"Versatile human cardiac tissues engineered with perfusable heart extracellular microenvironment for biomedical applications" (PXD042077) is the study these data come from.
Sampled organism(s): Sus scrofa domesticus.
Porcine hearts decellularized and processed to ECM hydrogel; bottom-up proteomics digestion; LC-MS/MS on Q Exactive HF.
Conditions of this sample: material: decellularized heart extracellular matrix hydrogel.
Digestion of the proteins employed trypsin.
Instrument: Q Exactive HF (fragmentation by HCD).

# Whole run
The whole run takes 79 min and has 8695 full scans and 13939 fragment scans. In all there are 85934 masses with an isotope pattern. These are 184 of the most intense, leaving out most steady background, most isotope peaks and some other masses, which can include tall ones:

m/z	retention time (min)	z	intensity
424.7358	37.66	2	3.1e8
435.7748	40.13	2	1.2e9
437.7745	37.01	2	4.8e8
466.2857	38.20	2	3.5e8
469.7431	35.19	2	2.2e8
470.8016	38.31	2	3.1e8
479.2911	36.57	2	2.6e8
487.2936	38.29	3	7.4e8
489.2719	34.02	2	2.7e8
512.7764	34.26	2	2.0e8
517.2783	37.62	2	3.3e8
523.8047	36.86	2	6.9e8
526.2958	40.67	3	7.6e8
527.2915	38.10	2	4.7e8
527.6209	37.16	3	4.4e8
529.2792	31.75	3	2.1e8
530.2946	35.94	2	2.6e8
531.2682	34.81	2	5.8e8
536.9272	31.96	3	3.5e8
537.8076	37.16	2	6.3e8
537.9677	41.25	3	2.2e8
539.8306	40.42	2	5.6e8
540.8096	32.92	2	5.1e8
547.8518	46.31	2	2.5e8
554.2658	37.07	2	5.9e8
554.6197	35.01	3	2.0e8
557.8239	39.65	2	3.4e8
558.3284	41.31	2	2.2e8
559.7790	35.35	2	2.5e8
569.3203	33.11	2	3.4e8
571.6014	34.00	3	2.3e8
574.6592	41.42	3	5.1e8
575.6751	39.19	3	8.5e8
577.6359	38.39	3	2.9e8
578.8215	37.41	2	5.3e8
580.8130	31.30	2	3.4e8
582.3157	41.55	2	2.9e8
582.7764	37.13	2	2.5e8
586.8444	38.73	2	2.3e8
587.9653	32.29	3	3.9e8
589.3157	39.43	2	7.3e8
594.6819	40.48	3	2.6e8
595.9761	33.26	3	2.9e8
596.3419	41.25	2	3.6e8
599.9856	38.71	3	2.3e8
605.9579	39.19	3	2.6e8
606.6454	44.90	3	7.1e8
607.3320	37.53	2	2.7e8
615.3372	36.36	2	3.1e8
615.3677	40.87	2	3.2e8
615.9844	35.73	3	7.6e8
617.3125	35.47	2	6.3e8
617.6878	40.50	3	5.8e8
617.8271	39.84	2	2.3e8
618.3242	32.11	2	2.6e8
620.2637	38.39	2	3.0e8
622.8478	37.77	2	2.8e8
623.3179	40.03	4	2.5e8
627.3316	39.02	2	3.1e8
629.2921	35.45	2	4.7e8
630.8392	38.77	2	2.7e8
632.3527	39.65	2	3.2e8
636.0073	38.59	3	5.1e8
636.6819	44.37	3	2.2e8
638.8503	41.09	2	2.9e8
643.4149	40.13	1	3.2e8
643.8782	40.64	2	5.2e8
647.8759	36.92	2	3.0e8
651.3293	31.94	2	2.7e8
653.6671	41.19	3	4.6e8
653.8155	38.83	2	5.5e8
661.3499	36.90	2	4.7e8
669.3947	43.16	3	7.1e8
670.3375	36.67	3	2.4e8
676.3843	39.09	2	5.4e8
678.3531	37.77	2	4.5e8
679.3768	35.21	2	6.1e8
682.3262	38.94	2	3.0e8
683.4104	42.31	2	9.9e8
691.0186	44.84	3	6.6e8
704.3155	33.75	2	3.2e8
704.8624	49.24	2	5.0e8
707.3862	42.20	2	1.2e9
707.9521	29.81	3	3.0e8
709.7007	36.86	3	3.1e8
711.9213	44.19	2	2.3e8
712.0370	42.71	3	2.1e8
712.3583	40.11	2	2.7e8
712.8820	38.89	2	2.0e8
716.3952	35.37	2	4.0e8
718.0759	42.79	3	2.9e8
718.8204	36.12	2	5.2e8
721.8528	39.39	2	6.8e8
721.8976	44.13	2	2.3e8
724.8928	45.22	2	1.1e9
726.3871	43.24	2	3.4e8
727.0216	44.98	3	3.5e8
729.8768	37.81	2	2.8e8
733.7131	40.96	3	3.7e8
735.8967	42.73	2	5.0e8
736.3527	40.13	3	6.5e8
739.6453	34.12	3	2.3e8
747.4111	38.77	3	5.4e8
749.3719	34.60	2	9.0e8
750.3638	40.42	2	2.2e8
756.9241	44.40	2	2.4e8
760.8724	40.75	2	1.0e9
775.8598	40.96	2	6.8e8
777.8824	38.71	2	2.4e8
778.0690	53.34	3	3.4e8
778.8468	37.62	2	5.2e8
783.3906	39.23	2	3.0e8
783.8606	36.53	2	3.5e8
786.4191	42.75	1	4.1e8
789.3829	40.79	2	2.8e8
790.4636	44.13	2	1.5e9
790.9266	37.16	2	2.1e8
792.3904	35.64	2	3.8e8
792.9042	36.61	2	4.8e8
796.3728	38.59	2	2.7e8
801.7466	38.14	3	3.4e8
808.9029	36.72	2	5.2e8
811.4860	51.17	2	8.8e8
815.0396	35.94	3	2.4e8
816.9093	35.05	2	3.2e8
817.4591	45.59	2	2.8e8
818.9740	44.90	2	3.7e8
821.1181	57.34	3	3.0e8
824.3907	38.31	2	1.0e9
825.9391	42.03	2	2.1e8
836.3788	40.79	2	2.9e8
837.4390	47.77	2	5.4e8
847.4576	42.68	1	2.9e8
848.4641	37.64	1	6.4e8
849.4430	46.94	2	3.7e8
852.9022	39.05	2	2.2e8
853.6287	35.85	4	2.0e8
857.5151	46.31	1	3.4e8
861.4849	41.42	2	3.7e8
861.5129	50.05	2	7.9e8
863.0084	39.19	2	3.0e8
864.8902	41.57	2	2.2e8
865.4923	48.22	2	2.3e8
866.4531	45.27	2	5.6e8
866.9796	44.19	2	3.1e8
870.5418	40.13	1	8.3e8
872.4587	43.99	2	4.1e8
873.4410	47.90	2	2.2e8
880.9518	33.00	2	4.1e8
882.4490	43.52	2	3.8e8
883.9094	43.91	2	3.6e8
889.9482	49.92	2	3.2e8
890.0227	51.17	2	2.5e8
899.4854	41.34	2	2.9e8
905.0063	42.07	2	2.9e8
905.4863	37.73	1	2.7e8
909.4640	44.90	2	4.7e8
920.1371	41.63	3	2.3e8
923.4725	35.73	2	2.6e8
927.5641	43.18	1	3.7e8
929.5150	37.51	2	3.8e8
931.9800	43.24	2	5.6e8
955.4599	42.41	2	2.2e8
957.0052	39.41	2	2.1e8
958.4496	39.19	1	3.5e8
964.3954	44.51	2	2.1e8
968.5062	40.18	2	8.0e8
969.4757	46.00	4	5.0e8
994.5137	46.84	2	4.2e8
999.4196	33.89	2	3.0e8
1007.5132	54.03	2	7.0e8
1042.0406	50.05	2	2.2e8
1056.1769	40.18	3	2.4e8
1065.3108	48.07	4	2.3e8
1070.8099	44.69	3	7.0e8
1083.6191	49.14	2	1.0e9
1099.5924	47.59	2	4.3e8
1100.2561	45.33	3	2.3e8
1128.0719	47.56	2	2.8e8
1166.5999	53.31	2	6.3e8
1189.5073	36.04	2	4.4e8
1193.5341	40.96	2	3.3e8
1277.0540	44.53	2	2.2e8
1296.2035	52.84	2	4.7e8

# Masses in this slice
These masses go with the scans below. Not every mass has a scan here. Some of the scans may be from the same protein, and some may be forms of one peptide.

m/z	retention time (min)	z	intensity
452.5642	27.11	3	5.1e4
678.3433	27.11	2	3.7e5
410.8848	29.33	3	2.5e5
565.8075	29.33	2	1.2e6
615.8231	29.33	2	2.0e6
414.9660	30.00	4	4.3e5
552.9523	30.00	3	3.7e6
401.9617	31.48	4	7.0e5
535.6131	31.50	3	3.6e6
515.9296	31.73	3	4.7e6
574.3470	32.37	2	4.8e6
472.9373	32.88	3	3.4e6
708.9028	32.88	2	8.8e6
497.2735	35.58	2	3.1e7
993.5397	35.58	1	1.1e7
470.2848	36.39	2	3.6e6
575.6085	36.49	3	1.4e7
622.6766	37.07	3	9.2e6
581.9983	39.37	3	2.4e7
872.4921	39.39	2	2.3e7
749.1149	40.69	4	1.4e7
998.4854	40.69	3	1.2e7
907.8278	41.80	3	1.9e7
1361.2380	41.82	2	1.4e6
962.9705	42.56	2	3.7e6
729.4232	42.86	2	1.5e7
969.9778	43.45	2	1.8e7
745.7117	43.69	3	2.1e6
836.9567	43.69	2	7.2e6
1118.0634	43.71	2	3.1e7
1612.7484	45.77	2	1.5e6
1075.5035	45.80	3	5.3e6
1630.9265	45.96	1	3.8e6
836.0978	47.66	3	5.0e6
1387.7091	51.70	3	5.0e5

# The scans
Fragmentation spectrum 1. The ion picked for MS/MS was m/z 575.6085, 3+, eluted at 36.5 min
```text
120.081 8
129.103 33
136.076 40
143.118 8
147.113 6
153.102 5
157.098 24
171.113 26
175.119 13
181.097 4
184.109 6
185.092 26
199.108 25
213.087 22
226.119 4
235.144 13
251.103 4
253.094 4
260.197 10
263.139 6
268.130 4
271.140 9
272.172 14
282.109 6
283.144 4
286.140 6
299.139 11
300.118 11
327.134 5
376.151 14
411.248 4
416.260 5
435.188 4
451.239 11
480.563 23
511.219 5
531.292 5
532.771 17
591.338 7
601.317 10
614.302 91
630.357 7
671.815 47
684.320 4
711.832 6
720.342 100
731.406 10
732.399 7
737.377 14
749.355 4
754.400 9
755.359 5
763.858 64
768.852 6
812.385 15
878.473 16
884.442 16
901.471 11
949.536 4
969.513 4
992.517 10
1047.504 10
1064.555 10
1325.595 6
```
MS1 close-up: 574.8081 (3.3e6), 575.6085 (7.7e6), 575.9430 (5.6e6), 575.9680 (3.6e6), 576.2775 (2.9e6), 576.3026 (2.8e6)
Best candidate: TPSPDYYFYYRPR (0.99)
Source protein: Titin (A0A8D0P1X1)
Peak labels:
| m/z | ion |
|---|---|
| 175.119 | y1 |
| 272.172 | y2 |
| 591.338 | y4 |
| 754.400 | y5 |
| 901.471 | y6 |
| 451.239 | y6^2 |
| 532.771 | y7^2 |
| 614.302 | y8^2 |
| 671.815 | y9^2 |
| 720.342 | y10^2 |
| 480.563 | y10^3 |
| 763.858 | y11^2 |
| 812.385 | y12^2 |
| 199.108 | b2 |
| 286.140 | b3 |
| 411.248 | y3-NH3 |
| 737.377 | y5-NH3 |
| 884.442 | y6-NH3 |
| 1047.504 | y7-NH3 |
| 1325.595 | y9-NH3 |
| 711.832 | y10-NH3^2 |
| 181.097 | b2-H2O |
| 268.130 | b3-H2O |
| 171.113 | a2 |
| 157.098 | internal PS-CO |
| 185.092 | internal PS |
| 213.087 | internal PD |
| 282.109 | internal SPD-H2O |
| 299.139 | internal YY-CO |
| 300.118 | internal SPD |
| 327.134 | internal YY |
| 376.151 | internal PDY |
| 120.081 | imm. F |
| 136.076 | imm. Y |

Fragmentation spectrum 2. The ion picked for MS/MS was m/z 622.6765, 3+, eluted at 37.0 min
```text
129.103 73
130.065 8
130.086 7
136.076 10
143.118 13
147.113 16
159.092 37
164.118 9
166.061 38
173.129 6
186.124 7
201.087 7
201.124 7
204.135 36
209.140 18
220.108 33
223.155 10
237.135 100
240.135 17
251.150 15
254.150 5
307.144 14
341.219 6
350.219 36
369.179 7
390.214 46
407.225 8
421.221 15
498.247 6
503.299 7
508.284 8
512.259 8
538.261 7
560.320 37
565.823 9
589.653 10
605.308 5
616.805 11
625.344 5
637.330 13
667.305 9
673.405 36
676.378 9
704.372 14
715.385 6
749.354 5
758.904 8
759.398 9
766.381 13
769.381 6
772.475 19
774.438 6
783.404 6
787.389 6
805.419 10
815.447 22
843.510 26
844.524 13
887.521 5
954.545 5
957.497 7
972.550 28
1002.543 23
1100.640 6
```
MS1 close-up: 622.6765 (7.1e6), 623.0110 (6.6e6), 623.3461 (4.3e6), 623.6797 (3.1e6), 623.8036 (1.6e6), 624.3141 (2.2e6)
Best candidate: VHLSAEEKEAVLGLWGK (0.99)
Source protein: Hemoglobin subunit beta (HBB, P02067) (or a close relative)
Peak labels:
| m/z | ion |
|---|---|
| 147.113 | y1 |
| 204.135 | y2 |
| 390.214 | y3 |
| 503.299 | y4 |
| 560.320 | y5 |
| 673.405 | y6 |
| 772.475 | y7 |
| 843.510 | y8 |
| 972.550 | y9 |
| 1100.640 | y10 |
| 715.385 | y13^2 |
| 758.904 | y14^2 |
| 815.447 | y15^2 |
| 589.653 | y16^3 |
| 237.135 | b2 |
| 350.219 | b3 |
| 508.284 | b5 |
| 637.330 | b6 |
| 766.381 | b7 |
| 512.259 | b9^2 |
| 129.103 | y1-H2O |
| 130.086 | y1-NH3 |
| 186.124 | y2-H2O |
| 954.545 | y9-H2O |
| 209.140 | a2 |
| 173.129 | internal LS-CO |
| 201.087 | internal AE |
| 201.124 | internal LS |
| 223.155 | internal HL-CO |
| 251.150 | internal HL |
| 341.219 | internal AVLG |
| 159.092 | imm. W |

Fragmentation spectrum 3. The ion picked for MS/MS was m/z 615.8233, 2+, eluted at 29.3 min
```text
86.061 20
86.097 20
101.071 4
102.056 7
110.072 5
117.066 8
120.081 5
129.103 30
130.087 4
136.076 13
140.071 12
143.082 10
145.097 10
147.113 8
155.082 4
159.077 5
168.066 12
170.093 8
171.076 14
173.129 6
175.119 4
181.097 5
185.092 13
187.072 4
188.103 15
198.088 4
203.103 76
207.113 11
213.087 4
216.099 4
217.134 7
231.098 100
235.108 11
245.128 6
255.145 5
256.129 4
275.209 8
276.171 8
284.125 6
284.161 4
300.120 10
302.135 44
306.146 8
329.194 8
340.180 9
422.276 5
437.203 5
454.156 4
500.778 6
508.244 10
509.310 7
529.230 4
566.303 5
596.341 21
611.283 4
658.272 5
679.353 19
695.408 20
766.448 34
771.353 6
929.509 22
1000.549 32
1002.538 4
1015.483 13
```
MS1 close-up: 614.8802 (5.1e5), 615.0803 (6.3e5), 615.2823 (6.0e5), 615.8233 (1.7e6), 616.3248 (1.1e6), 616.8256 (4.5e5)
Best candidate: TEAYAVSSFKK (0.99)
Source protein: Titin (A0A8D0P1X1)
Peak labels:
| m/z | ion |
|---|---|
| 147.113 | y1 |
| 275.209 | y2 |
| 422.276 | y3 |
| 509.310 | y4 |
| 596.341 | y5 |
| 695.408 | y6 |
| 766.448 | y7 |
| 929.509 | y8 |
| 1000.549 | y9 |
| 500.778 | y9^2 |
| 231.098 | b2 |
| 302.135 | b3 |
| 129.103 | y1-H2O |
| 130.087 | y1-NH3 |
| 213.087 | b2-H2O |
| 284.125 | b3-H2O |
| 203.103 | a2 |
| 207.113 | internal AY-CO |
| 235.108 | internal AY |
| 276.171 | internal FK |
| 306.146 | internal AYA |
| 102.056 | imm. E |
| 120.081 | imm. F |
| 136.076 | imm. Y |

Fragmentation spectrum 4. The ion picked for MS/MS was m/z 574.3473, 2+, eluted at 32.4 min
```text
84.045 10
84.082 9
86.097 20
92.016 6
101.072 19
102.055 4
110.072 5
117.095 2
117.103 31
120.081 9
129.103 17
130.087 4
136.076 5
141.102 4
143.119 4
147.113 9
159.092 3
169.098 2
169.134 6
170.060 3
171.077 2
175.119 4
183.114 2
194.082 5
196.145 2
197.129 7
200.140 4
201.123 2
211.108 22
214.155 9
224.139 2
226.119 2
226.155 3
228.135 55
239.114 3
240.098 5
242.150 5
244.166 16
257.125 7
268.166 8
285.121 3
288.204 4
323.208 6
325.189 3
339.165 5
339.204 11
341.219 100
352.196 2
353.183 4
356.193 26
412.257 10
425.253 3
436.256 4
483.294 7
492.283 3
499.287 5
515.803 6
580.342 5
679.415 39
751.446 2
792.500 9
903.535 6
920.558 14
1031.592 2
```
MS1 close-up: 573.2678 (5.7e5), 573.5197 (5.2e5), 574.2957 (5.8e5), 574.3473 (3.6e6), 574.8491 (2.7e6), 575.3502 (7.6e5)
Best candidate: VQQLPVAAPPK (0.99)
Source protein: Titin (A0A8D0P1X1)
Peak labels:
| m/z | ion |
|---|---|
| 147.113 | y1 |
| 244.166 | y2 |
| 341.219 | y3 |
| 412.257 | y4 |
| 483.294 | y5 |
| 242.150 | y5^2 |
| 679.415 | y7 |
| 792.500 | y8 |
| 920.558 | y9 |
| 228.135 | b2 |
| 356.193 | b3 |
| 129.103 | y1-H2O |
| 130.087 | y1-NH3 |
| 226.155 | y2-H2O |
| 323.208 | y3-H2O |
| 903.535 | y9-NH3 |
| 1031.592 | y10-NH3 |
| 211.108 | b2-NH3 |
| 339.165 | b3-NH3 |
| 200.140 | a2 |
| 141.102 | internal AP-CO |
| 169.098 | internal AP |
| 169.134 | internal PV-CO |
| 197.129 | internal PV |
| 257.125 | internal QQ |
| 268.166 | internal PVA |
| 339.204 | internal QLP |
| 436.256 | internal PVAAP |
| 84.045 | imm. Q-NH3 |
| 84.082 | imm. K-NH3 |
| 86.097 | imm. L/I |
| 101.072 | imm. Q |

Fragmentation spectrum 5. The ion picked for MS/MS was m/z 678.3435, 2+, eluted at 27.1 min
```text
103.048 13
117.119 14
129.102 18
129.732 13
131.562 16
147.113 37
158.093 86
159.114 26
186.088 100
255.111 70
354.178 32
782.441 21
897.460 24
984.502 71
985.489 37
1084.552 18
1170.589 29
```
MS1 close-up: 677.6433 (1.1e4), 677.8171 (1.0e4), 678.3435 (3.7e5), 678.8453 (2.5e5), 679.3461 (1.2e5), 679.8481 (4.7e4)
Best candidate: NASVSDSGKYTVK (0.90)
Source protein: Titin (A0A8D0P1X1)
Peak labels:
| m/z | ion |
|---|---|
| 147.113 | y1 |
| 782.441 | y7 |
| 897.460 | y8 |
| 984.502 | y9 |
| 1170.589 | y11 |
| 186.088 | b2 |
| 129.102 | y1-H2O |
| 255.111 | b3-H2O |
| 354.178 | b4-H2O |
| 158.093 | a2 |

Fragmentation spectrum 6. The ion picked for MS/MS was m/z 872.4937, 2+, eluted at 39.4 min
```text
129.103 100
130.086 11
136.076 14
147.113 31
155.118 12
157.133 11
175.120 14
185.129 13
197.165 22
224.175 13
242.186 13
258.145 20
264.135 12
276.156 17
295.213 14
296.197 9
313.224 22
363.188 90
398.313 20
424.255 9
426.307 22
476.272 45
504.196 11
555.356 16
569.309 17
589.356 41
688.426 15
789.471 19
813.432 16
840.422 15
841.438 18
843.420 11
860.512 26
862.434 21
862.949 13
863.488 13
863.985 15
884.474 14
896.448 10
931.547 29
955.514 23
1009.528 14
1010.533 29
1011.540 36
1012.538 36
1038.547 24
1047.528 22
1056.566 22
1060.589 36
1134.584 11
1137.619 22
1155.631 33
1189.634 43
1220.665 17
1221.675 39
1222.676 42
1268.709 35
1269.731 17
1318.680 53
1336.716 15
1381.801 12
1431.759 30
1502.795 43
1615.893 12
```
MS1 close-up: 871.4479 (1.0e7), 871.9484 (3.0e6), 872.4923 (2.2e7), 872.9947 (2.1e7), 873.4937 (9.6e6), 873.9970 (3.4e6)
Best candidate: KLALEEEAATVLISEK (0.99)
Source protein: Titin (A0A8D0P1X1)
Peak labels:
| m/z | ion |
|---|---|
| 147.113 | y1 |
| 276.156 | y2 |
| 363.188 | y3 |
| 476.272 | y4 |
| 589.356 | y5 |
| 688.426 | y6 |
| 789.471 | y7 |
| 860.512 | y8 |
| 931.547 | y9 |
| 1060.589 | y10 |
| 1189.634 | y11 |
| 1318.680 | y12 |
| 1431.759 | y13 |
| 1502.795 | y14 |
| 1615.893 | y15 |
| 242.186 | b2 |
| 313.224 | b3 |
| 426.307 | b4 |
| 555.356 | b5 |
| 813.432 | b7 |
| 884.474 | b8 |
| 955.514 | b9 |
| 1056.566 | b10 |
| 1155.631 | b11 |
| 1268.709 | b12 |
| 1381.801 | b13 |
| 129.103 | y1-H2O |
| 130.086 | y1-NH3 |
| 258.145 | y2-H2O |
| 224.175 | b2-H2O |
| 295.213 | b3-H2O |
| 296.197 | b3-NH3 |
| 1038.547 | b10-H2O |
| 1137.619 | b11-H2O |
| 569.309 | b11-H2O^2 |
| 398.313 | a4 |
| 863.488 | parent-H2O^2 |
| 863.985 | parent-NH3^2 |
| 157.133 | internal LA-CO |
| 185.129 | internal LA |

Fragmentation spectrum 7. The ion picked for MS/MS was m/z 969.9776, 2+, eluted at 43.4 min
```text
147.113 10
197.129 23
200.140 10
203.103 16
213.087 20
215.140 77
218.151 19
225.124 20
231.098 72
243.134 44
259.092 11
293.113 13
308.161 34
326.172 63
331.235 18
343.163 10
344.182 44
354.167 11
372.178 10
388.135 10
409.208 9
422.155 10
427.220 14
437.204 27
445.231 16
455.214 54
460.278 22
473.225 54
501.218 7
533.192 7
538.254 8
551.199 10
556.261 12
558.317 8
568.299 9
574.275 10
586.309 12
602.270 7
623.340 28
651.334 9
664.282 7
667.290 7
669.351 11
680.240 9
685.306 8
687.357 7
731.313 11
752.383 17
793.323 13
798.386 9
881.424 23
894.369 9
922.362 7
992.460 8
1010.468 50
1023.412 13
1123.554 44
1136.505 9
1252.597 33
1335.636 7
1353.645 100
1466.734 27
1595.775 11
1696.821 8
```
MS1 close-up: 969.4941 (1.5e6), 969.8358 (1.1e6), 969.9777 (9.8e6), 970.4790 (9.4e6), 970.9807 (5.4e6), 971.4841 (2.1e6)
Best candidate: EITEITEIEEEYEIAK (0.99)
Source protein: Titin (A0A8D0P1X1)
Peak labels:
| m/z | ion |
|---|---|
| 147.113 | y1 |
| 218.151 | y2 |
| 331.235 | y3 |
| 460.278 | y4 |
| 623.340 | y5 |
| 752.383 | y6 |
| 881.424 | y7 |
| 1010.468 | y8 |
| 1123.554 | y9 |
| 1252.597 | y10 |
| 1353.645 | y11 |
| 1466.734 | y12 |
| 1595.775 | y13 |
| 798.386 | y13^2 |
| 1696.821 | y14 |
| 243.134 | b2 |
| 344.182 | b3 |
| 473.225 | b4 |
| 586.309 | b5 |
| 687.357 | b6 |
| 200.140 | y2-H2O |
| 992.460 | y8-H2O |
| 1335.636 | y11-H2O |
| 225.124 | b2-H2O |
| 326.172 | b3-H2O |
| 455.214 | b4-H2O |
| 568.299 | b5-H2O |
| 669.351 | b6-H2O |
| 215.140 | a2 |
| 445.231 | a4 |
| 558.317 | a5 |
| 203.103 | internal TE-CO |
| 213.087 | internal TE-H2O |
| 231.098 | internal TE |
| 259.092 | internal EE |
| 293.113 | internal EY |
| 354.167 | internal EIE-H2O |
| 372.178 | internal EIE |
| 388.135 | internal EEE |
| 422.155 | internal EEY |
| 501.218 | internal EIEE |
| 551.199 | internal EEEY |

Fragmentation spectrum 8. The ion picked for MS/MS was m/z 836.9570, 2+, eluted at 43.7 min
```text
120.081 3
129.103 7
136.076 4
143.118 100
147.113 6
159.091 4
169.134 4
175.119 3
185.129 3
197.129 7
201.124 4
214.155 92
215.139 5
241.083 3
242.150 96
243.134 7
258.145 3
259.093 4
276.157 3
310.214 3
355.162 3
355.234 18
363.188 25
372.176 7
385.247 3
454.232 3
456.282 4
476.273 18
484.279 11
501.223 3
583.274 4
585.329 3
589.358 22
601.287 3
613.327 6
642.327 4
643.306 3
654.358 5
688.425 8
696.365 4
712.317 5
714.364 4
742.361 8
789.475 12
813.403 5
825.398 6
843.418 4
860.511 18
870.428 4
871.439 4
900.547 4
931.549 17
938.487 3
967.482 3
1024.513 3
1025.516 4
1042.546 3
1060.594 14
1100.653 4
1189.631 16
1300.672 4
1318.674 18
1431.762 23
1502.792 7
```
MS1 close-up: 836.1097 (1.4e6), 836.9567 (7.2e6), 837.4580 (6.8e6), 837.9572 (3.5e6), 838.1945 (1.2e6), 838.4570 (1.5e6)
Compared with scan 6, this peptide measures about 71.07 Da lighter. The peaks in common include that scan's y7, y8, y9, y10, y11, y12, y13 and y14. Shifted by that mass: scan 6's b3 to 242.150 (b2 here), b4 to 355.234 (b3 here), b5 to 484.279 (b4 here), b7 to 742.361 (b6 here), b8 to 813.403 (b7 here).
Best candidate: (+57.02)-LALEEEAATVLISEK (0.85); or something else (0.15)
Source protein: Titin (A0A8D0P1X1)
Peak labels:
| m/z | ion |
|---|---|
| 147.113 | y1 |
| 276.157 | y2 |
| 363.188 | y3 |
| 476.273 | y4 |
| 589.358 | y5 |
| 688.425 | y6 |
| 789.475 | y7 |
| 860.511 | y8 |
| 931.549 | y9 |
| 1060.594 | y10 |
| 1189.631 | y11 |
| 1318.674 | y12 |
| 1431.762 | y13 |
| 1502.792 | y14 |
| 242.150 | b2 |
| 355.234 | b3 |
| 484.279 | b4 |
| 613.327 | b5 |
| 742.361 | b6 |
| 813.403 | b7 |
| 129.103 | y1-H2O |
| 258.145 | y2-H2O |
| 1300.672 | y12-H2O |
| 967.482 | b9-H2O |
| 143.118 | a1 |
| 214.155 | a2 |
| 456.282 | a4 |
| 585.329 | a5 |
| 714.364 | a6 |
| 185.129 | internal AL |
| 201.124 | internal TV |
| 215.139 | internal LE-CO |
| 241.083 | internal EE-H2O |
| 243.134 | internal LE |
| 259.093 | internal EE |
| 372.176 | internal LEE |
| 385.247 | internal ATVL |
| 501.223 | internal LEEE |

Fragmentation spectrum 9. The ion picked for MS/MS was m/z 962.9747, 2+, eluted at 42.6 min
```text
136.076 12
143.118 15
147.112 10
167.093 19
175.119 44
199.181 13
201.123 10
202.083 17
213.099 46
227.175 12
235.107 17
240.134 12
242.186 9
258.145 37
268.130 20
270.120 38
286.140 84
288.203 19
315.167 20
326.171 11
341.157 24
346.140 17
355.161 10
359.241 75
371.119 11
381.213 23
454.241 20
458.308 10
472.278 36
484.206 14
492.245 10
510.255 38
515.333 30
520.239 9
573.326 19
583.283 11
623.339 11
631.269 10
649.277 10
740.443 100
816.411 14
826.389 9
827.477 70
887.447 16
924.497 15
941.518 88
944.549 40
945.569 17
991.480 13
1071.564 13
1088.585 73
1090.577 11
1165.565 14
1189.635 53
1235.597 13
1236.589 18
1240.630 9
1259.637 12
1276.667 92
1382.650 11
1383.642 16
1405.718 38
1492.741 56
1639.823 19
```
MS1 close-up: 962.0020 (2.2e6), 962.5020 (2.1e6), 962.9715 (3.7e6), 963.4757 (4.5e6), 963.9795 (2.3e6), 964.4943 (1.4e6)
Best candidate: DGIFSESTFNSPQGVAIR (0.99)
Source protein: NHL repeat-containing protein 2 (A0A8D1FWK4)
Peak labels:
| m/z | ion |
|---|---|
| 175.119 | y1 |
| 288.203 | y2 |
| 359.241 | y3 |
| 458.308 | y4 |
| 515.333 | y5 |
| 740.443 | y7 |
| 827.477 | y8 |
| 941.518 | y9 |
| 1088.585 | y10 |
| 1189.635 | y11 |
| 1276.667 | y12 |
| 1405.718 | y13 |
| 1492.741 | y14 |
| 1639.823 | y15 |
| 286.140 | b3 |
| 520.239 | b5 |
| 649.277 | b6 |
| 924.497 | y9-NH3 |
| 1071.564 | y10-NH3 |
| 1259.637 | y12-NH3 |
| 268.130 | b3-H2O |
| 631.269 | b6-H2O |
| 258.145 | a3 |
| 492.245 | a5 |
| 202.083 | internal NS |
| 235.107 | internal FS |
Likely co-fragmented peptide: LLSNLFANYAGADTPVEK (2+, m/z 962.00): y1 147.112, b2 227.175, y4 472.278, y5 573.326, y8 816.411, y9 887.447, y12 1235.597

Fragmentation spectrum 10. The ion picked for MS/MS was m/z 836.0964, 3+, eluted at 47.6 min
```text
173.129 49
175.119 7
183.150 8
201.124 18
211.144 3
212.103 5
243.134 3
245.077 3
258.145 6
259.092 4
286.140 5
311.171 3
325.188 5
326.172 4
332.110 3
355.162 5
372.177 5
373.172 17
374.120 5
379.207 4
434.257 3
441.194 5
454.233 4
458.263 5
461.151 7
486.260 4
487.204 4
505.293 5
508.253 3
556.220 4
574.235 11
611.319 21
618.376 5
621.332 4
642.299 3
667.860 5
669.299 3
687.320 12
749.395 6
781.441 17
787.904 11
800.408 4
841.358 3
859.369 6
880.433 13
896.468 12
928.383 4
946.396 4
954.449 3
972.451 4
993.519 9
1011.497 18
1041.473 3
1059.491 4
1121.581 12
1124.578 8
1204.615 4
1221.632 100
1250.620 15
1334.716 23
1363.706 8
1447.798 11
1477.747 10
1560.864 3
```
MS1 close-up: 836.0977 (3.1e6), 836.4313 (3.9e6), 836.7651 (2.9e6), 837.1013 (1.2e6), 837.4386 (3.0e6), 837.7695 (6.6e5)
Best candidate: SLGDISDEELLLPIDDYLAMKR (0.99)
Source protein: Titin (A0A8D0P1X1)
Peak labels:
| m/z | ion |
|---|---|
| 175.119 | y1 |
| 434.257 | y3 |
| 505.293 | y4 |
| 618.376 | y5 |
| 781.441 | y6 |
| 896.468 | y7 |
| 1011.497 | y8 |
| 1124.578 | y9 |
| 1221.632 | y10 |
| 611.319 | y10^2 |
| 1334.716 | y11 |
| 667.860 | y11^2 |
| 1447.798 | y12 |
| 201.124 | b2 |
| 258.145 | b3 |
| 373.172 | b4 |
| 486.260 | b5 |
| 946.396 | b9 |
| 1059.491 | b10 |
| 1204.615 | y10-NH3 |
| 355.162 | b4-H2O |
| 928.383 | b9-H2O |
| 1041.473 | b10-H2O |
| 173.129 | a2 |
| 458.263 | a5 |
| 183.150 | internal LP-CO |
| 211.144 | internal LP |
| 243.134 | internal EL |
| 245.077 | internal DE |
| 259.092 | internal EE |
| 286.140 | internal LGD |
| 326.172 | internal PID |
| 332.110 | internal SDE |
| 372.177 | internal EEL |
| 374.120 | internal DEE |
| 461.151 | internal SDEE |
| 487.204 | internal DEEL |

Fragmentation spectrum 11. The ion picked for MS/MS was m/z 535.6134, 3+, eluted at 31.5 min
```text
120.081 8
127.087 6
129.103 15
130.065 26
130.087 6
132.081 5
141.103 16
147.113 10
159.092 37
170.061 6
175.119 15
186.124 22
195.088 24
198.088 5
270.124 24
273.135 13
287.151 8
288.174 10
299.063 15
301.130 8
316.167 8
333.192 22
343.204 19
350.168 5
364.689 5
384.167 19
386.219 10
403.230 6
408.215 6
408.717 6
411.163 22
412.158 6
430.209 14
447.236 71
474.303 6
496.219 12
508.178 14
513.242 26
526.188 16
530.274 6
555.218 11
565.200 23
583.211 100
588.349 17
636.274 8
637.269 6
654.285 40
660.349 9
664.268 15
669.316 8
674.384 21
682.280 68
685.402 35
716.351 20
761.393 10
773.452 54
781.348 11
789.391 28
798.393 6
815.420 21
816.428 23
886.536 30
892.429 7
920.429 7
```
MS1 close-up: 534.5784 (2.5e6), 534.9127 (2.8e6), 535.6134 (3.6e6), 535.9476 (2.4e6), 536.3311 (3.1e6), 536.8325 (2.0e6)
Best candidate: IRDQFEMPGKIDR (0.99)
Source protein: Titin (A0A8D0P1X1)
Peak labels:
| m/z | ion |
|---|---|
| 175.119 | y1 |
| 403.230 | y3 |
| 588.349 | y5 |
| 685.402 | y6 |
| 343.204 | y6^2 |
| 816.428 | y7 |
| 408.717 | y7^2 |
| 660.349 | b5 |
| 789.391 | b6 |
| 920.429 | b7 |
| 127.087 | b2-NH3^2 |
| 761.393 | a6 |
| 120.081 | imm. F |

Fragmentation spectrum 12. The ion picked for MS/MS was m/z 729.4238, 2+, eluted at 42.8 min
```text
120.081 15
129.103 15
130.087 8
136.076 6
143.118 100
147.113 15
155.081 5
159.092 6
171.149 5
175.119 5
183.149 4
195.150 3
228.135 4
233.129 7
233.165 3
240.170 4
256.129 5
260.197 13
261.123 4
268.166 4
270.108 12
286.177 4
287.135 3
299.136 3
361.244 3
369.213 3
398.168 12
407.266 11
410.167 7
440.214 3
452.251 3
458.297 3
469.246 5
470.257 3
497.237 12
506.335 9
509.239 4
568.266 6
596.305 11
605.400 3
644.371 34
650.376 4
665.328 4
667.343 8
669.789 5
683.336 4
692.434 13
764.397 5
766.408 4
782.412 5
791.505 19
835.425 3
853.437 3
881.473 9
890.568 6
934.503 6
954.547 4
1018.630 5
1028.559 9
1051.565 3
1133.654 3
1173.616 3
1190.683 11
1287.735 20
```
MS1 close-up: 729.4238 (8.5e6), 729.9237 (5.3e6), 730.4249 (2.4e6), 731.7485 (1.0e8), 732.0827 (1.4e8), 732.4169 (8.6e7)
Best candidate: unidentified

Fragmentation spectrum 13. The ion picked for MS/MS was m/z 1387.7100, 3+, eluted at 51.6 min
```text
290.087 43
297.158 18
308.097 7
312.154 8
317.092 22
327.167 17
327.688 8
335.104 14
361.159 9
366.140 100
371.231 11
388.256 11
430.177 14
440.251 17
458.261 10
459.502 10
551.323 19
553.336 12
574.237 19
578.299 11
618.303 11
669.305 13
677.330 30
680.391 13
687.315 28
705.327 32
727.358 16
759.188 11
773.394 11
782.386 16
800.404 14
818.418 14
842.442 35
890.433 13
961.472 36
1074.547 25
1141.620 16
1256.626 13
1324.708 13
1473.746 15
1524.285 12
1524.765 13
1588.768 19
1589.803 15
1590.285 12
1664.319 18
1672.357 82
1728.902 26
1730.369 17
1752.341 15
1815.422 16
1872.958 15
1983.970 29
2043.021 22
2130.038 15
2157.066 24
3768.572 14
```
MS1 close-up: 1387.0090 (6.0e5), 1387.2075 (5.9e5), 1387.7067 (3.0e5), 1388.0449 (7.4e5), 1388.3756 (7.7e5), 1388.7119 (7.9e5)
Best candidate: SC(+57.02)SLSGLLPAQTSLEYALLDAVTQEEKDSLVYQYLQK (0.90)
Source protein: NHL repeat-containing protein 2 (A0A8D1FWK4)
Peak labels:
| m/z | ion |
|---|---|
| 388.256 | y3 |
| 551.323 | y4 |
| 842.442 | y6 |
| 1141.620 | y9 |
| 2157.066 | y18 |
| 1473.746 | y25^2 |
| 1524.285 | y26^2 |
| 1672.357 | y29^2 |
| 1728.902 | y30^2 |
| 335.104 | b3 |
| 705.327 | b7 |
| 818.418 | b8 |
| 371.231 | y3-NH3 |
| 317.092 | b3-H2O |
| 430.177 | b4-H2O |
| 574.237 | b6-H2O |
| 687.315 | b7-H2O |
| 800.404 | b8-H2O |
| 677.330 | a7 |
| 297.158 | internal PAQ |
| 361.159 | internal C(+57.02)SL |

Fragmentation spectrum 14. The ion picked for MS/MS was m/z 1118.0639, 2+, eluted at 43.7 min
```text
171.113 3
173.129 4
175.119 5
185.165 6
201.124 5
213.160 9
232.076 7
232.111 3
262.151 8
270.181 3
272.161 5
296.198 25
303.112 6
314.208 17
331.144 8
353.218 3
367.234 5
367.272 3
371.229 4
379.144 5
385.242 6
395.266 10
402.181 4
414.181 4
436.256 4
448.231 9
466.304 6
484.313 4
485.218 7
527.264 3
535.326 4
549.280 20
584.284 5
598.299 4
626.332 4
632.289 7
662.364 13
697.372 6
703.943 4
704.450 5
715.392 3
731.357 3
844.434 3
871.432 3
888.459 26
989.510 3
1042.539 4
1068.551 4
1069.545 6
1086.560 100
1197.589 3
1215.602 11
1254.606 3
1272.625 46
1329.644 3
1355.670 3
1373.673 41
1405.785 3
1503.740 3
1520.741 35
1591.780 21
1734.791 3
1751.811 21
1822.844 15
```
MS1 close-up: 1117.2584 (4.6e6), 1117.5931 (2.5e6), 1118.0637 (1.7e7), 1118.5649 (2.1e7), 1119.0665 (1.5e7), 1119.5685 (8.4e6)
Best candidate: VLTVAC(+57.02)AFTGEPTPEITWSR (0.99)
Source protein: Titin (A0A8D0P1X1)
Peak labels:
| m/z | ion |
|---|---|
| 175.119 | y1 |
| 262.151 | y2 |
| 448.231 | y3 |
| 549.280 | y4 |
| 662.364 | y5 |
| 888.459 | y7 |
| 989.510 | y8 |
| 1086.560 | y9 |
| 1215.602 | y10 |
| 1272.625 | y11 |
| 1373.673 | y12 |
| 1520.741 | y13 |
| 1591.780 | y14 |
| 1751.811 | y15 |
| 1822.844 | y16 |
| 213.160 | b2 |
| 314.208 | b3 |
| 484.313 | b5 |
| 871.432 | y7-NH3 |
| 1068.551 | y9-H2O |
| 1197.589 | y10-H2O |
| 1254.606 | y11-H2O |
| 1355.670 | y12-H2O |
| 1734.791 | y15-NH3 |
| 296.198 | b3-H2O |
| 395.266 | b4-H2O |
| 466.304 | b5-H2O |
| 626.332 | b6-H2O |
| 697.372 | b7-H2O |
| 844.434 | b8-H2O |
| 1329.644 | b13-H2O |
| 185.165 | a2 |
| 171.113 | internal VA |
| 173.129 | internal TV-CO |
| 201.124 | internal TV |
| 232.076 | internal AC(+57.02) |
| 272.161 | internal TVA |
| 303.112 | internal AC(+57.02)A |
| 331.144 | internal VAC(+57.02) |
| 379.144 | internal C(+57.02)AF |
| 402.181 | internal VAC(+57.02)A |

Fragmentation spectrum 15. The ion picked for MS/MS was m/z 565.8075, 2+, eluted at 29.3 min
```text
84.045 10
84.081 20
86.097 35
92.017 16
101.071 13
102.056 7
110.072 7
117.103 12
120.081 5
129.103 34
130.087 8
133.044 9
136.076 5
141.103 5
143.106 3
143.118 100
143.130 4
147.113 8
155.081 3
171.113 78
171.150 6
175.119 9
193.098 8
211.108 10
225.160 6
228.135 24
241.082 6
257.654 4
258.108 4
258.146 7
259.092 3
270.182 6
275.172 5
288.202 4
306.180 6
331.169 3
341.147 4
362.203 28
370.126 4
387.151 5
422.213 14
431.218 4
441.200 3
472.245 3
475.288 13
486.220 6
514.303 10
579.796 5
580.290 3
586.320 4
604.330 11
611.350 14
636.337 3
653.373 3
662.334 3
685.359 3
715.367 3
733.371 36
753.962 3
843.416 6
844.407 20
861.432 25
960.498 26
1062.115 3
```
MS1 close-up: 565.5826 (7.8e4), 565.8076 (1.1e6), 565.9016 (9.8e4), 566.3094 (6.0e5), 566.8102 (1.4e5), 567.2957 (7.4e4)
Best candidate: AVVQEEISQK (0.99)
Source protein: Titin (A0A8D0P1X1)
Peak labels:
| m/z | ion |
|---|---|
| 147.113 | y1 |
| 275.172 | y2 |
| 362.203 | y3 |
| 475.288 | y4 |
| 604.330 | y5 |
| 733.371 | y6 |
| 861.432 | y7 |
| 431.218 | y7^2 |
| 960.498 | y8 |
| 171.113 | b2 |
| 270.182 | b3 |
| 129.103 | y1-H2O |
| 130.087 | y1-NH3 |
| 258.146 | y2-NH3 |
| 586.320 | y5-H2O |
| 715.367 | y6-H2O |
| 843.416 | y7-H2O |
| 844.407 | y7-NH3 |
| 422.213 | y7-H2O^2 |
| 472.245 | y8-NH3^2 |
| 143.118 | a2 |
| 228.135 | internal VQ |
| 241.082 | internal EE-H2O |
| 258.108 | internal QE |
| 259.092 | internal EE |
| 387.151 | internal QEE |
| 486.220 | internal VQEE |
| 84.045 | imm. E-H2O |
| 84.081 | imm. K-NH3 |
| 86.097 | imm. L/I |
| 101.071 | imm. Q |
| 102.056 | imm. E |

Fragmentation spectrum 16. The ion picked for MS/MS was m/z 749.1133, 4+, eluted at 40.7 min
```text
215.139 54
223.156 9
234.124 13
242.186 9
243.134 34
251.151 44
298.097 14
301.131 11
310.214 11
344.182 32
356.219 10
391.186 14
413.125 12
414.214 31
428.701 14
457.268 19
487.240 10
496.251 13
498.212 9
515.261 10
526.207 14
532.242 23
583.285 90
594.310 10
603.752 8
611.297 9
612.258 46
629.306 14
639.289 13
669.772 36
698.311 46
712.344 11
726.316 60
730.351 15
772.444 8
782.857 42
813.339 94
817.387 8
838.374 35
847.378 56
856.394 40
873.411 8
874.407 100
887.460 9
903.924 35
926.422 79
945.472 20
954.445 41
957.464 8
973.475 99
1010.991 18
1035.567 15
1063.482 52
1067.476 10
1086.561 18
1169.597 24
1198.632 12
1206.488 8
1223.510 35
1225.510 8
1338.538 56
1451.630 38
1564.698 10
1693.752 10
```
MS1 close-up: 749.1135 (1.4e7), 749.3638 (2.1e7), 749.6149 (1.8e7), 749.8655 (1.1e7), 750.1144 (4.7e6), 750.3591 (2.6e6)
Best candidate: IHYTNTSGVLTLEILDC(+57.02)HIDDSGTYR (0.99)
Source protein: Titin (A0A8D0P1X1)
Peak labels:
| m/z | ion |
|---|---|
| 496.251 | y4 |
| 583.285 | y5 |
| 698.311 | y6 |
| 813.339 | y7 |
| 926.422 | y8 |
| 1063.482 | y9 |
| 532.242 | y9^2 |
| 1223.510 | y10 |
| 612.258 | y10^2 |
| 1338.538 | y11 |
| 669.772 | y11^2 |
| 1451.630 | y12 |
| 726.316 | y12^2 |
| 1564.698 | y13 |
| 782.857 | y13^2 |
| 1693.752 | y14 |
| 847.378 | y14^2 |
| 903.924 | y15^2 |
| 954.445 | y16^2 |
| 1010.991 | y17^2 |
| 251.151 | b2 |
| 414.214 | b3 |
| 515.261 | b4 |
| 629.306 | b5 |
| 730.351 | b6 |
| 817.387 | b7 |
| 874.407 | b8 |
| 973.475 | b9 |
| 487.240 | b9^2 |
| 1086.561 | b10 |
| 594.310 | b11^2 |
| 1206.488 | y10-NH3 |
| 603.752 | y10-NH3^2 |
| 838.374 | y14-H2O^2 |
| 611.297 | b5-H2O |
| 712.344 | b6-H2O |
| 856.394 | b8-H2O |
| 428.701 | b8-H2O^2 |
| 1169.597 | b11-H2O |
| 957.464 | b17-NH3^2 |
| 223.156 | a2 |
| 215.139 | internal LT |
| 243.134 | internal LE |
| 298.097 | internal C(+57.02)H |
| 301.131 | internal HY |
| 344.182 | internal TLE |
| 356.219 | internal LEI |
| 413.125 | internal DC(+57.02)H |
| 457.268 | internal LTLE |
| 526.207 | internal LDC(+57.02)H |

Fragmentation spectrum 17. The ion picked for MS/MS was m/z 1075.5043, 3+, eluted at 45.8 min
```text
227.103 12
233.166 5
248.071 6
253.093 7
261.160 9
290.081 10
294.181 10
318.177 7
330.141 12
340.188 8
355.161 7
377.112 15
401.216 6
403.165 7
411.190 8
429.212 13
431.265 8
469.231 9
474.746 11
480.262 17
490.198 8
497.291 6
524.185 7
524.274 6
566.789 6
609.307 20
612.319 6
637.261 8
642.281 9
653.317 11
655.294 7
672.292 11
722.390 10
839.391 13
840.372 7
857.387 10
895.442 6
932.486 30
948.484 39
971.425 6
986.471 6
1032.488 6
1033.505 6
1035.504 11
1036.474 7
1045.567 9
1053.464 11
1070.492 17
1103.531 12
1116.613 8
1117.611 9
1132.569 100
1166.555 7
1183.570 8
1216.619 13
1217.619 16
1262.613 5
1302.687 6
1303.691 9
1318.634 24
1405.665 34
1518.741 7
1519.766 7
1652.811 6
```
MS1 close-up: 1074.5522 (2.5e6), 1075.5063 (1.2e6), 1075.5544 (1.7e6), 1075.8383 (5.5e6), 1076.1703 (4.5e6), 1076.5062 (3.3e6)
Best candidate: SQNVNEGQNVLFSC(+57.02)EISGEPSPEIEWFK (0.99)
Source protein: Titin (A0A8D0P1X1)
Peak labels:
| m/z | ion |
|---|---|
| 294.181 | y2 |
| 480.262 | y3 |
| 609.307 | y4 |
| 722.390 | y5 |
| 948.484 | y7 |
| 474.746 | y7^2 |
| 1035.504 | y8 |
| 1132.569 | y9 |
| 566.789 | y9^2 |
| 1318.634 | y11 |
| 1405.665 | y12 |
| 1518.741 | y13 |
| 330.141 | b3 |
| 429.212 | b4 |
| 672.292 | b6 |
| 857.387 | b8 |
| 971.425 | b9 |
| 1070.492 | b10 |
| 1183.570 | b11 |
| 1053.464 | b10-NH3 |
| 1166.555 | b11-NH3 |
| 401.216 | a4 |
| 227.103 | internal EP |
| 248.071 | internal SC(+57.02) |
| 290.081 | internal C(+57.02)E |
| 340.188 | internal PEI |
| 377.112 | internal SC(+57.02)E |
| 403.165 | internal C(+57.02)EI |
| 411.190 | internal EPSP |
| 469.231 | internal PEIE |
| 490.198 | internal SC(+57.02)EI |
| 524.185 | internal FSC(+57.02)E |
| 524.274 | internal PSPEI |
| 653.317 | internal PSPEIE |
Likely co-fragmented peptide: FLVHDSFWALPEQFLGNK (2+, m/z 1074.55): b2 261.160, y3 318.177, y4 431.265, b4 497.291, b5 612.319, y8 932.486, y9 1045.567, b9 1103.531, y10 1116.613, b10 1216.619, y11 1302.687

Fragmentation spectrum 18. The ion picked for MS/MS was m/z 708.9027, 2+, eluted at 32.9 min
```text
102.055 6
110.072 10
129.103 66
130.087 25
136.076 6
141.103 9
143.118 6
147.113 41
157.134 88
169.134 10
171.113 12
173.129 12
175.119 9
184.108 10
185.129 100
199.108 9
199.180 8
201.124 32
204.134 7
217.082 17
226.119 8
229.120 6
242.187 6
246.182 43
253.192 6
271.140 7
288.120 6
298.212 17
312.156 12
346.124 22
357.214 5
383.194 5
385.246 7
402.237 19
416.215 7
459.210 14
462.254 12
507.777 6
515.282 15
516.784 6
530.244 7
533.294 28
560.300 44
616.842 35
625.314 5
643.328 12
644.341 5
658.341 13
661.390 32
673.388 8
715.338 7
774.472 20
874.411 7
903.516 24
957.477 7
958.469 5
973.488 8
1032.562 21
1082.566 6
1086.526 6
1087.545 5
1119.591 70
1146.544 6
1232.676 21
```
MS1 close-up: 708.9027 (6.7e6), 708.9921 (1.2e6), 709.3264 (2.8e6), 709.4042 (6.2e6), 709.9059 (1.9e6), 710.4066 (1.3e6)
Best candidate: ALISEEIKASEVK (0.99)
Source protein: Titin (A0A8D0P1X1)
Peak labels:
| m/z | ion |
|---|---|
| 147.113 | y1 |
| 246.182 | y2 |
| 462.254 | y4 |
| 533.294 | y5 |
| 661.390 | y6 |
| 774.472 | y7 |
| 903.516 | y8 |
| 1032.562 | y9 |
| 516.784 | y9^2 |
| 1119.591 | y10 |
| 560.300 | y10^2 |
| 1232.676 | y11 |
| 616.842 | y11^2 |
| 673.388 | y12^2 |
| 185.129 | b2 |
| 298.212 | b3 |
| 385.246 | b4 |
| 643.328 | b6 |
| 129.103 | y1-H2O |
| 130.087 | y1-NH3 |
| 357.214 | y3-H2O |
| 515.282 | y5-H2O |
| 507.777 | y9-H2O^2 |
| 625.314 | b6-H2O |
| 157.134 | a2 |
| 173.129 | internal IS-CO |
| 201.124 | internal IS |
| 217.082 | internal SE |
| 229.120 | internal EV |
| 242.187 | internal IK |
| 288.120 | internal ASE |
| 346.124 | internal SEE |
| 416.215 | internal KASE |
| 459.210 | internal ISEE |
| 102.055 | imm. E |

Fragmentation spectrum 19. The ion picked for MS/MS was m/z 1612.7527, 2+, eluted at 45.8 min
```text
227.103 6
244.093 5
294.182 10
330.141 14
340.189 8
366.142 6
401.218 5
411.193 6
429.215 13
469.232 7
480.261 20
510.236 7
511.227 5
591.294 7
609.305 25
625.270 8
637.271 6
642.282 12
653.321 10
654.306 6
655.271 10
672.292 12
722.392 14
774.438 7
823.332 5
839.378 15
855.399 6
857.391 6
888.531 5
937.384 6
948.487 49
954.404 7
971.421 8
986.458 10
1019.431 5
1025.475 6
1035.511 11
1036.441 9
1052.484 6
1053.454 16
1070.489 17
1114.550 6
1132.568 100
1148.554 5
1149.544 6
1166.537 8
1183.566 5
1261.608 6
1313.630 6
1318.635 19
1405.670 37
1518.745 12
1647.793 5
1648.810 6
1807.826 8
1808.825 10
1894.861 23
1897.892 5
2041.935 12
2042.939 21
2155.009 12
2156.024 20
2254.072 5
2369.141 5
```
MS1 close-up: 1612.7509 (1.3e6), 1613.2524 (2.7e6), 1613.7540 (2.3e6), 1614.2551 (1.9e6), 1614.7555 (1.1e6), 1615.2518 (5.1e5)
The same neutral mass as scan 17, in a different charge state and at about the same time. Shared peaks include that scan's y4, y5, y7, y8, y9, y11, y12 and y13.
Best candidate: SQNVNEGQNVLFSC(+57.02)EISGEPSPEIEWFK (0.99)
Source protein: Titin (A0A8D0P1X1)
Peak labels:
| m/z | ion |
|---|---|
| 294.182 | y2 |
| 480.261 | y3 |
| 609.305 | y4 |
| 722.392 | y5 |
| 948.487 | y7 |
| 1035.511 | y8 |
| 1132.568 | y9 |
| 1261.608 | y10 |
| 1318.635 | y11 |
| 1405.670 | y12 |
| 1518.745 | y13 |
| 1647.793 | y14 |
| 1807.826 | y15 |
| 1894.861 | y16 |
| 2041.935 | y17 |
| 2155.009 | y18 |
| 2254.072 | y19 |
| 330.141 | b3 |
| 429.215 | b4 |
| 672.292 | b6 |
| 971.421 | b9 |
| 1070.489 | b10 |
| 1183.566 | b11 |
| 591.294 | y4-H2O |
| 1114.550 | y9-H2O |
| 411.193 | b4-H2O |
| 655.271 | b6-NH3 |
| 839.378 | b8-H2O |
| 954.404 | b9-NH3 |
| 1052.484 | b10-H2O |
| 1053.454 | b10-NH3 |
| 1166.537 | b11-NH3 |
| 1313.630 | b12-NH3 |
| 401.218 | a4 |
| 227.103 | internal EP |
| 244.093 | internal NE |
| 340.189 | internal PEI |
| 469.232 | internal PEIE |
| 1648.810 | y14 isotope |
| 1808.825 | y15 isotope |
| 2042.939 | y17 isotope |
| 2156.024 | y18 isotope |

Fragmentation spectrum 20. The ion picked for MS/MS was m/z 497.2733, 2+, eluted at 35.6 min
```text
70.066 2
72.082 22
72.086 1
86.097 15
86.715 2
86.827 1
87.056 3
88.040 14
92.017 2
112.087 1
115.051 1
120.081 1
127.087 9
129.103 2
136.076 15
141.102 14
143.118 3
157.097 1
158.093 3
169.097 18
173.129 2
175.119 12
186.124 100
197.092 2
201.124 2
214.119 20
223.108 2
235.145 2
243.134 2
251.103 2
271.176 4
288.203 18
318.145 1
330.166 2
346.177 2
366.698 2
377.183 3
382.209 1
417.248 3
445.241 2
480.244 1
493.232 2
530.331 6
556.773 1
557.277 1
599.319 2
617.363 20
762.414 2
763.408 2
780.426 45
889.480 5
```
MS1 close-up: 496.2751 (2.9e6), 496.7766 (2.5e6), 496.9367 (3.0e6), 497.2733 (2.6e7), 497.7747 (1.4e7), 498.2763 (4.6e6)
Best candidate: NVYSLEIR (0.99)
Source protein: Titin (A0A8D0P1X1)
Peak labels:
| m/z | ion |
|---|---|
| 175.119 | y1 |
| 288.203 | y2 |
| 417.248 | y3 |
| 530.331 | y4 |
| 617.363 | y5 |
| 780.426 | y6 |
| 214.119 | b2 |
| 377.183 | b3 |
| 158.093 | y1-NH3 |
| 271.176 | y2-NH3 |
| 762.414 | y6-H2O |
| 197.092 | b2-NH3 |
| 87.056 | a1 |
| 186.124 | a2 |
| 173.129 | internal SL-CO |
| 201.124 | internal SL |
| 223.108 | internal YS-CO |
| 243.134 | internal LE |
| 251.103 | internal YS |
| 330.166 | internal SLE |
| 493.232 | internal YSLE |
| 72.082 | imm. V |
| 86.097 | imm. L/I |
| 112.087 | imm. R-NH3 |
| 136.076 | imm. Y |

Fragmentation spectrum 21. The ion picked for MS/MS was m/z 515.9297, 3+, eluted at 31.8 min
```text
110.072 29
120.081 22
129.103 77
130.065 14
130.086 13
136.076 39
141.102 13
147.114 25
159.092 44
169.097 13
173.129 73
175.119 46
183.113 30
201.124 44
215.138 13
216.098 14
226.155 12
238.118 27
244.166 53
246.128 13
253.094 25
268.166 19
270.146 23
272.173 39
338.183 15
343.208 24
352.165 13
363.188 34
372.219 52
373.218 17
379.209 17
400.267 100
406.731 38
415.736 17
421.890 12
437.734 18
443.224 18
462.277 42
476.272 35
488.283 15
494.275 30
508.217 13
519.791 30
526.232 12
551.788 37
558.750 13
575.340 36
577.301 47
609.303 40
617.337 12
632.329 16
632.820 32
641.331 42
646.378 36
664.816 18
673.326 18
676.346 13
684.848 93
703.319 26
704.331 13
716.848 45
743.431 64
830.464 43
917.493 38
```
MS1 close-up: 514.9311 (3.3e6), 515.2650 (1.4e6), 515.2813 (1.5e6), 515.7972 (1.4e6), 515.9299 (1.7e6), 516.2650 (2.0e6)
Best candidate: LSQDDLEM(+15.99)VRPAR (0.99)
Source protein: Titin (A0A8D0P1X1)
Peak labels:
| m/z | ion |
|---|---|
| 175.119 | y1 |
| 343.208 | y3 |
| 437.734 | y7^2 |
| 494.275 | y8^2 |
| 551.788 | y9^2 |
| 609.303 | y10^2 |
| 673.326 | y11^2 |
| 716.848 | y12^2 |
| 201.124 | b2 |
| 462.277 | y8-CH4SO^2 |
| 519.791 | y9-CH4SO^2 |
| 577.301 | y10-CH4SO^2 |
| 641.331 | y11-CH4SO^2 |
| 664.816 | y11-NH3^2 |
| 684.848 | y12-CH4SO^2 |
| 183.113 | b2-H2O |
| 173.129 | a2 |

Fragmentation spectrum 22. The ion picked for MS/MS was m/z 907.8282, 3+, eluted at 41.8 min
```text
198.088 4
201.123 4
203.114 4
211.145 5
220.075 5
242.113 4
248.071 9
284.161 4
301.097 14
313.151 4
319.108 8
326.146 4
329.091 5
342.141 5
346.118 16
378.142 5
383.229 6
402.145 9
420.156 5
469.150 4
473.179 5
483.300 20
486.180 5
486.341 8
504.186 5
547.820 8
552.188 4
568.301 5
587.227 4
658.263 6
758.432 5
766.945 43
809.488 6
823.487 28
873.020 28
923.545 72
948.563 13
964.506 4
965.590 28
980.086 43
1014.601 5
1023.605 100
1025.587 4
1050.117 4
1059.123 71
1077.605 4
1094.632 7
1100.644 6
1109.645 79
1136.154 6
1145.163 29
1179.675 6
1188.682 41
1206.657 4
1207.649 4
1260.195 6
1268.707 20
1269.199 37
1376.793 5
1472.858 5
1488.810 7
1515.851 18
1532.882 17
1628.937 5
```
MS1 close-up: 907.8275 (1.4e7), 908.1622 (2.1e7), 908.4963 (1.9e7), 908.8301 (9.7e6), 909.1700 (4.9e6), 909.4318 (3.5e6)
Best candidate: GQC(+57.02)SATASLTVLPLVEEPPREVVLR (0.99)
Source protein: Titin (A0A8D0P1X1)
Peak labels:
| m/z | ion |
|---|---|
| 486.341 | y4 |
| 965.590 | y8 |
| 483.300 | y8^2 |
| 1094.632 | y9 |
| 547.820 | y9^2 |
| 1532.882 | y13 |
| 766.945 | y13^2 |
| 823.487 | y14^2 |
| 873.020 | y15^2 |
| 923.545 | y16^2 |
| 980.086 | y17^2 |
| 1023.605 | y18^2 |
| 1059.123 | y19^2 |
| 1109.645 | y20^2 |
| 1145.163 | y21^2 |
| 1188.682 | y22^2 |
| 1268.707 | y23^2 |
| 346.118 | b3 |
| 504.186 | b5 |
| 948.563 | y8-NH3 |
| 1077.605 | y9-NH3 |
| 1206.657 | y10-NH3 |
| 1515.851 | y13-NH3 |
| 758.432 | y13-NH3^2 |
| 1628.937 | y14-NH3 |
| 1014.601 | y18-H2O^2 |
| 1050.117 | y19-H2O^2 |
| 1100.644 | y20-H2O^2 |
| 1136.154 | y21-H2O^2 |
| 1179.675 | y22-H2O^2 |
| 329.091 | b3-NH3 |
| 486.180 | b5-H2O |
| 587.227 | b6-H2O |
| 658.263 | b7-H2O |
| 201.123 | internal SL |
| 211.145 | internal LP |
| 220.075 | internal C(+57.02)S-CO |
| 248.071 | internal C(+57.02)S |
| 301.097 | internal C(+57.02)SA-H2O |
| 319.108 | internal C(+57.02)SA |
| 420.156 | internal C(+57.02)SAT |
| 568.301 | internal PLVEE |
| 1269.199 | y23^2 isotope |

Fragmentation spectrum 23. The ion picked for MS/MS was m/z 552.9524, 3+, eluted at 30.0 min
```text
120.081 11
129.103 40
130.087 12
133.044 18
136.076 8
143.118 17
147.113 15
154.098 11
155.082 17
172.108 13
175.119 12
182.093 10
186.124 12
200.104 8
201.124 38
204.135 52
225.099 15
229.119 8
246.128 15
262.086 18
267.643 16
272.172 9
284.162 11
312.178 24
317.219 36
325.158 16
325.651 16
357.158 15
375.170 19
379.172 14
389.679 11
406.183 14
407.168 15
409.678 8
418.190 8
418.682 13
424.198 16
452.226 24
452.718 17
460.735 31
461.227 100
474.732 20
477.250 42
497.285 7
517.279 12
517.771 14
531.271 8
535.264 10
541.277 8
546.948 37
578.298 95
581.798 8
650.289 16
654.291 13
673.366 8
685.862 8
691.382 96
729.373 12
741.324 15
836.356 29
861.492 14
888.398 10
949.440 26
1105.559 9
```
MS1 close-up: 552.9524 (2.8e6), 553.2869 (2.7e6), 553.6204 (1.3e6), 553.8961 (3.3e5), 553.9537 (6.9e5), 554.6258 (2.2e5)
Best candidate: QASHKDEGILTC(+57.02)IGK (0.99)
Source protein: Titin (A0A8D0P1X1)
Peak labels:
| m/z | ion |
|---|---|
| 147.113 | y1 |
| 204.135 | y2 |
| 317.219 | y3 |
| 477.250 | y4 |
| 578.298 | y5 |
| 691.382 | y6 |
| 861.492 | y8 |
| 1105.559 | y10 |
| 685.862 | y12^2 |
| 729.373 | y13^2 |
| 200.104 | b2 |
| 424.198 | b4 |
| 129.103 | y1-H2O |
| 130.087 | y1-NH3 |
| 186.124 | y2-H2O |
| 673.366 | y6-H2O |
| 182.093 | b2-H2O |
| 406.183 | b4-H2O |
| 407.168 | b4-NH3 |
| 535.264 | b5-NH3 |
| 267.643 | b5-H2O^2 |
| 650.289 | b6-NH3 |
| 325.158 | b6-H2O^2 |
| 325.651 | b6-NH3^2 |
| 389.679 | b7-H2O^2 |
| 836.356 | b8-NH3 |
| 418.190 | b8-H2O^2 |
| 418.682 | b8-NH3^2 |
| 949.440 | b9-NH3 |
| 474.732 | b9-H2O^2 |
| 531.271 | b10-H2O^2 |
| 581.798 | b11-H2O^2 |
| 172.108 | a2 |
| 546.948 | parent-H2O^3 |
| 225.099 | internal SH |
| 262.086 | internal TC(+57.02) |
| 357.158 | internal LTC(+57.02)-H2O |
| 375.170 | internal LTC(+57.02) |
| 133.044 | imm. C(cam) |

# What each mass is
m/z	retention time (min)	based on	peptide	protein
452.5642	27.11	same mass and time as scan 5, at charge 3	NASVSDSGKYTVK	Titin (A0A8D0P1X1)
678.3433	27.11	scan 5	NASVSDSGKYTVK	Titin (A0A8D0P1X1)
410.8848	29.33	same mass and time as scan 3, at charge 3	TEAYAVSSFKK	Titin (A0A8D0P1X1)
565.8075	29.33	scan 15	AVVQEEISQK	Titin (A0A8D0P1X1)
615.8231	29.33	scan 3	TEAYAVSSFKK	Titin (A0A8D0P1X1)
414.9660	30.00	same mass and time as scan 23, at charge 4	QASHKDEGILTC(+57.02)IGK	Titin (A0A8D0P1X1)
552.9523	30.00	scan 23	QASHKDEGILTC(+57.02)IGK	Titin (A0A8D0P1X1)
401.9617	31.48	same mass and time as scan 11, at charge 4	IRDQFEMPGKIDR	Titin (A0A8D0P1X1)
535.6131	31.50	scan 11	IRDQFEMPGKIDR	Titin (A0A8D0P1X1)
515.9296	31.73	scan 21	LSQDDLEM(+15.99)VRPAR	Titin (A0A8D0P1X1)
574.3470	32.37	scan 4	VQQLPVAAPPK	Titin (A0A8D0P1X1)
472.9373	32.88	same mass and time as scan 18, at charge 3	ALISEEIKASEVK	Titin (A0A8D0P1X1)
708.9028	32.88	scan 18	ALISEEIKASEVK	Titin (A0A8D0P1X1)
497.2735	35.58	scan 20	NVYSLEIR	Titin (A0A8D0P1X1)
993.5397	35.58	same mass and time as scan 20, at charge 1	NVYSLEIR	Titin (A0A8D0P1X1)
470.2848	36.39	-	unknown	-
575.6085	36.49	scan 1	TPSPDYYFYYRPR	Titin (A0A8D0P1X1)
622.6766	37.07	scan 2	VHLSAEEKEAVLGLWGK	HBB (or a close relative)
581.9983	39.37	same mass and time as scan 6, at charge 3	KLALEEEAATVLISEK	Titin (A0A8D0P1X1)
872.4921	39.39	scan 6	KLALEEEAATVLISEK	Titin (A0A8D0P1X1)
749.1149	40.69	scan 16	IHYTNTSGVLTLEILDC(+57.02)HIDDSGTYR	Titin (A0A8D0P1X1)
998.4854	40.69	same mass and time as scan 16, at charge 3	IHYTNTSGVLTLEILDC(+57.02)HIDDSGTYR	Titin (A0A8D0P1X1)
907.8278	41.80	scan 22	GQC(+57.02)SATASLTVLPLVEEPPREVVLR	Titin (A0A8D0P1X1)
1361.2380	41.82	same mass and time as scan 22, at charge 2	GQC(+57.02)SATASLTVLPLVEEPPREVVLR	Titin (A0A8D0P1X1)
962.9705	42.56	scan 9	DGIFSESTFNSPQGVAIR	NHL repeat-containing protein 2 (A0A8D1FWK4)
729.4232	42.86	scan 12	unknown	-
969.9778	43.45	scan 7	EITEITEIEEEYEIAK	Titin (A0A8D0P1X1)
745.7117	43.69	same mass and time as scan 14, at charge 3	VLTVAC(+57.02)AFTGEPTPEITWSR	Titin (A0A8D0P1X1)
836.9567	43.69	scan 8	(+57.02)-LALEEEAATVLISEK	Titin (A0A8D0P1X1)
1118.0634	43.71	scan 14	VLTVAC(+57.02)AFTGEPTPEITWSR	Titin (A0A8D0P1X1)
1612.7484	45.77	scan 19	SQNVNEGQNVLFSC(+57.02)EISGEPSPEIEWFK	Titin (A0A8D0P1X1)
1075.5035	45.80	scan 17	SQNVNEGQNVLFSC(+57.02)EISGEPSPEIEWFK	Titin (A0A8D0P1X1)
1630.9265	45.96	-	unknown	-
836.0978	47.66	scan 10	SLGDISDEELLLPIDDYLAMKR	Titin (A0A8D0P1X1)
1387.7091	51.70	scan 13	SC(+57.02)SLSGLLPAQTSLEYALLDAVTQEEKDSLVYQYLQK	NHL repeat-containing protein 2 (A0A8D1FWK4)

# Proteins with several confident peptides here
- Scans 1, 3, 4, 5, 6, 7, 8, 10, 11, 14, 15, 16, 17, 18, 19, 20, 21, 22 and 23: 18 peptides of Titin (A0A8D0P1X1). These scans cover residues 25614-25626, 25664-25676, 25679-25691, 25694-25715, 25848-25863, 26028-26053, 26099-26109, 26319-26329, 26576-26598, 26602-26617, 26708-26722, 26752-26779, 26797-26817, 26823-26847 and 26955-26974 of its 27034 residues.
- Scans 9 and 13: 2 peptides of NHL repeat-containing protein 2 (A0A8D1FWK4). These scans cover residues 8-44 and 270-287 of its 725 residues.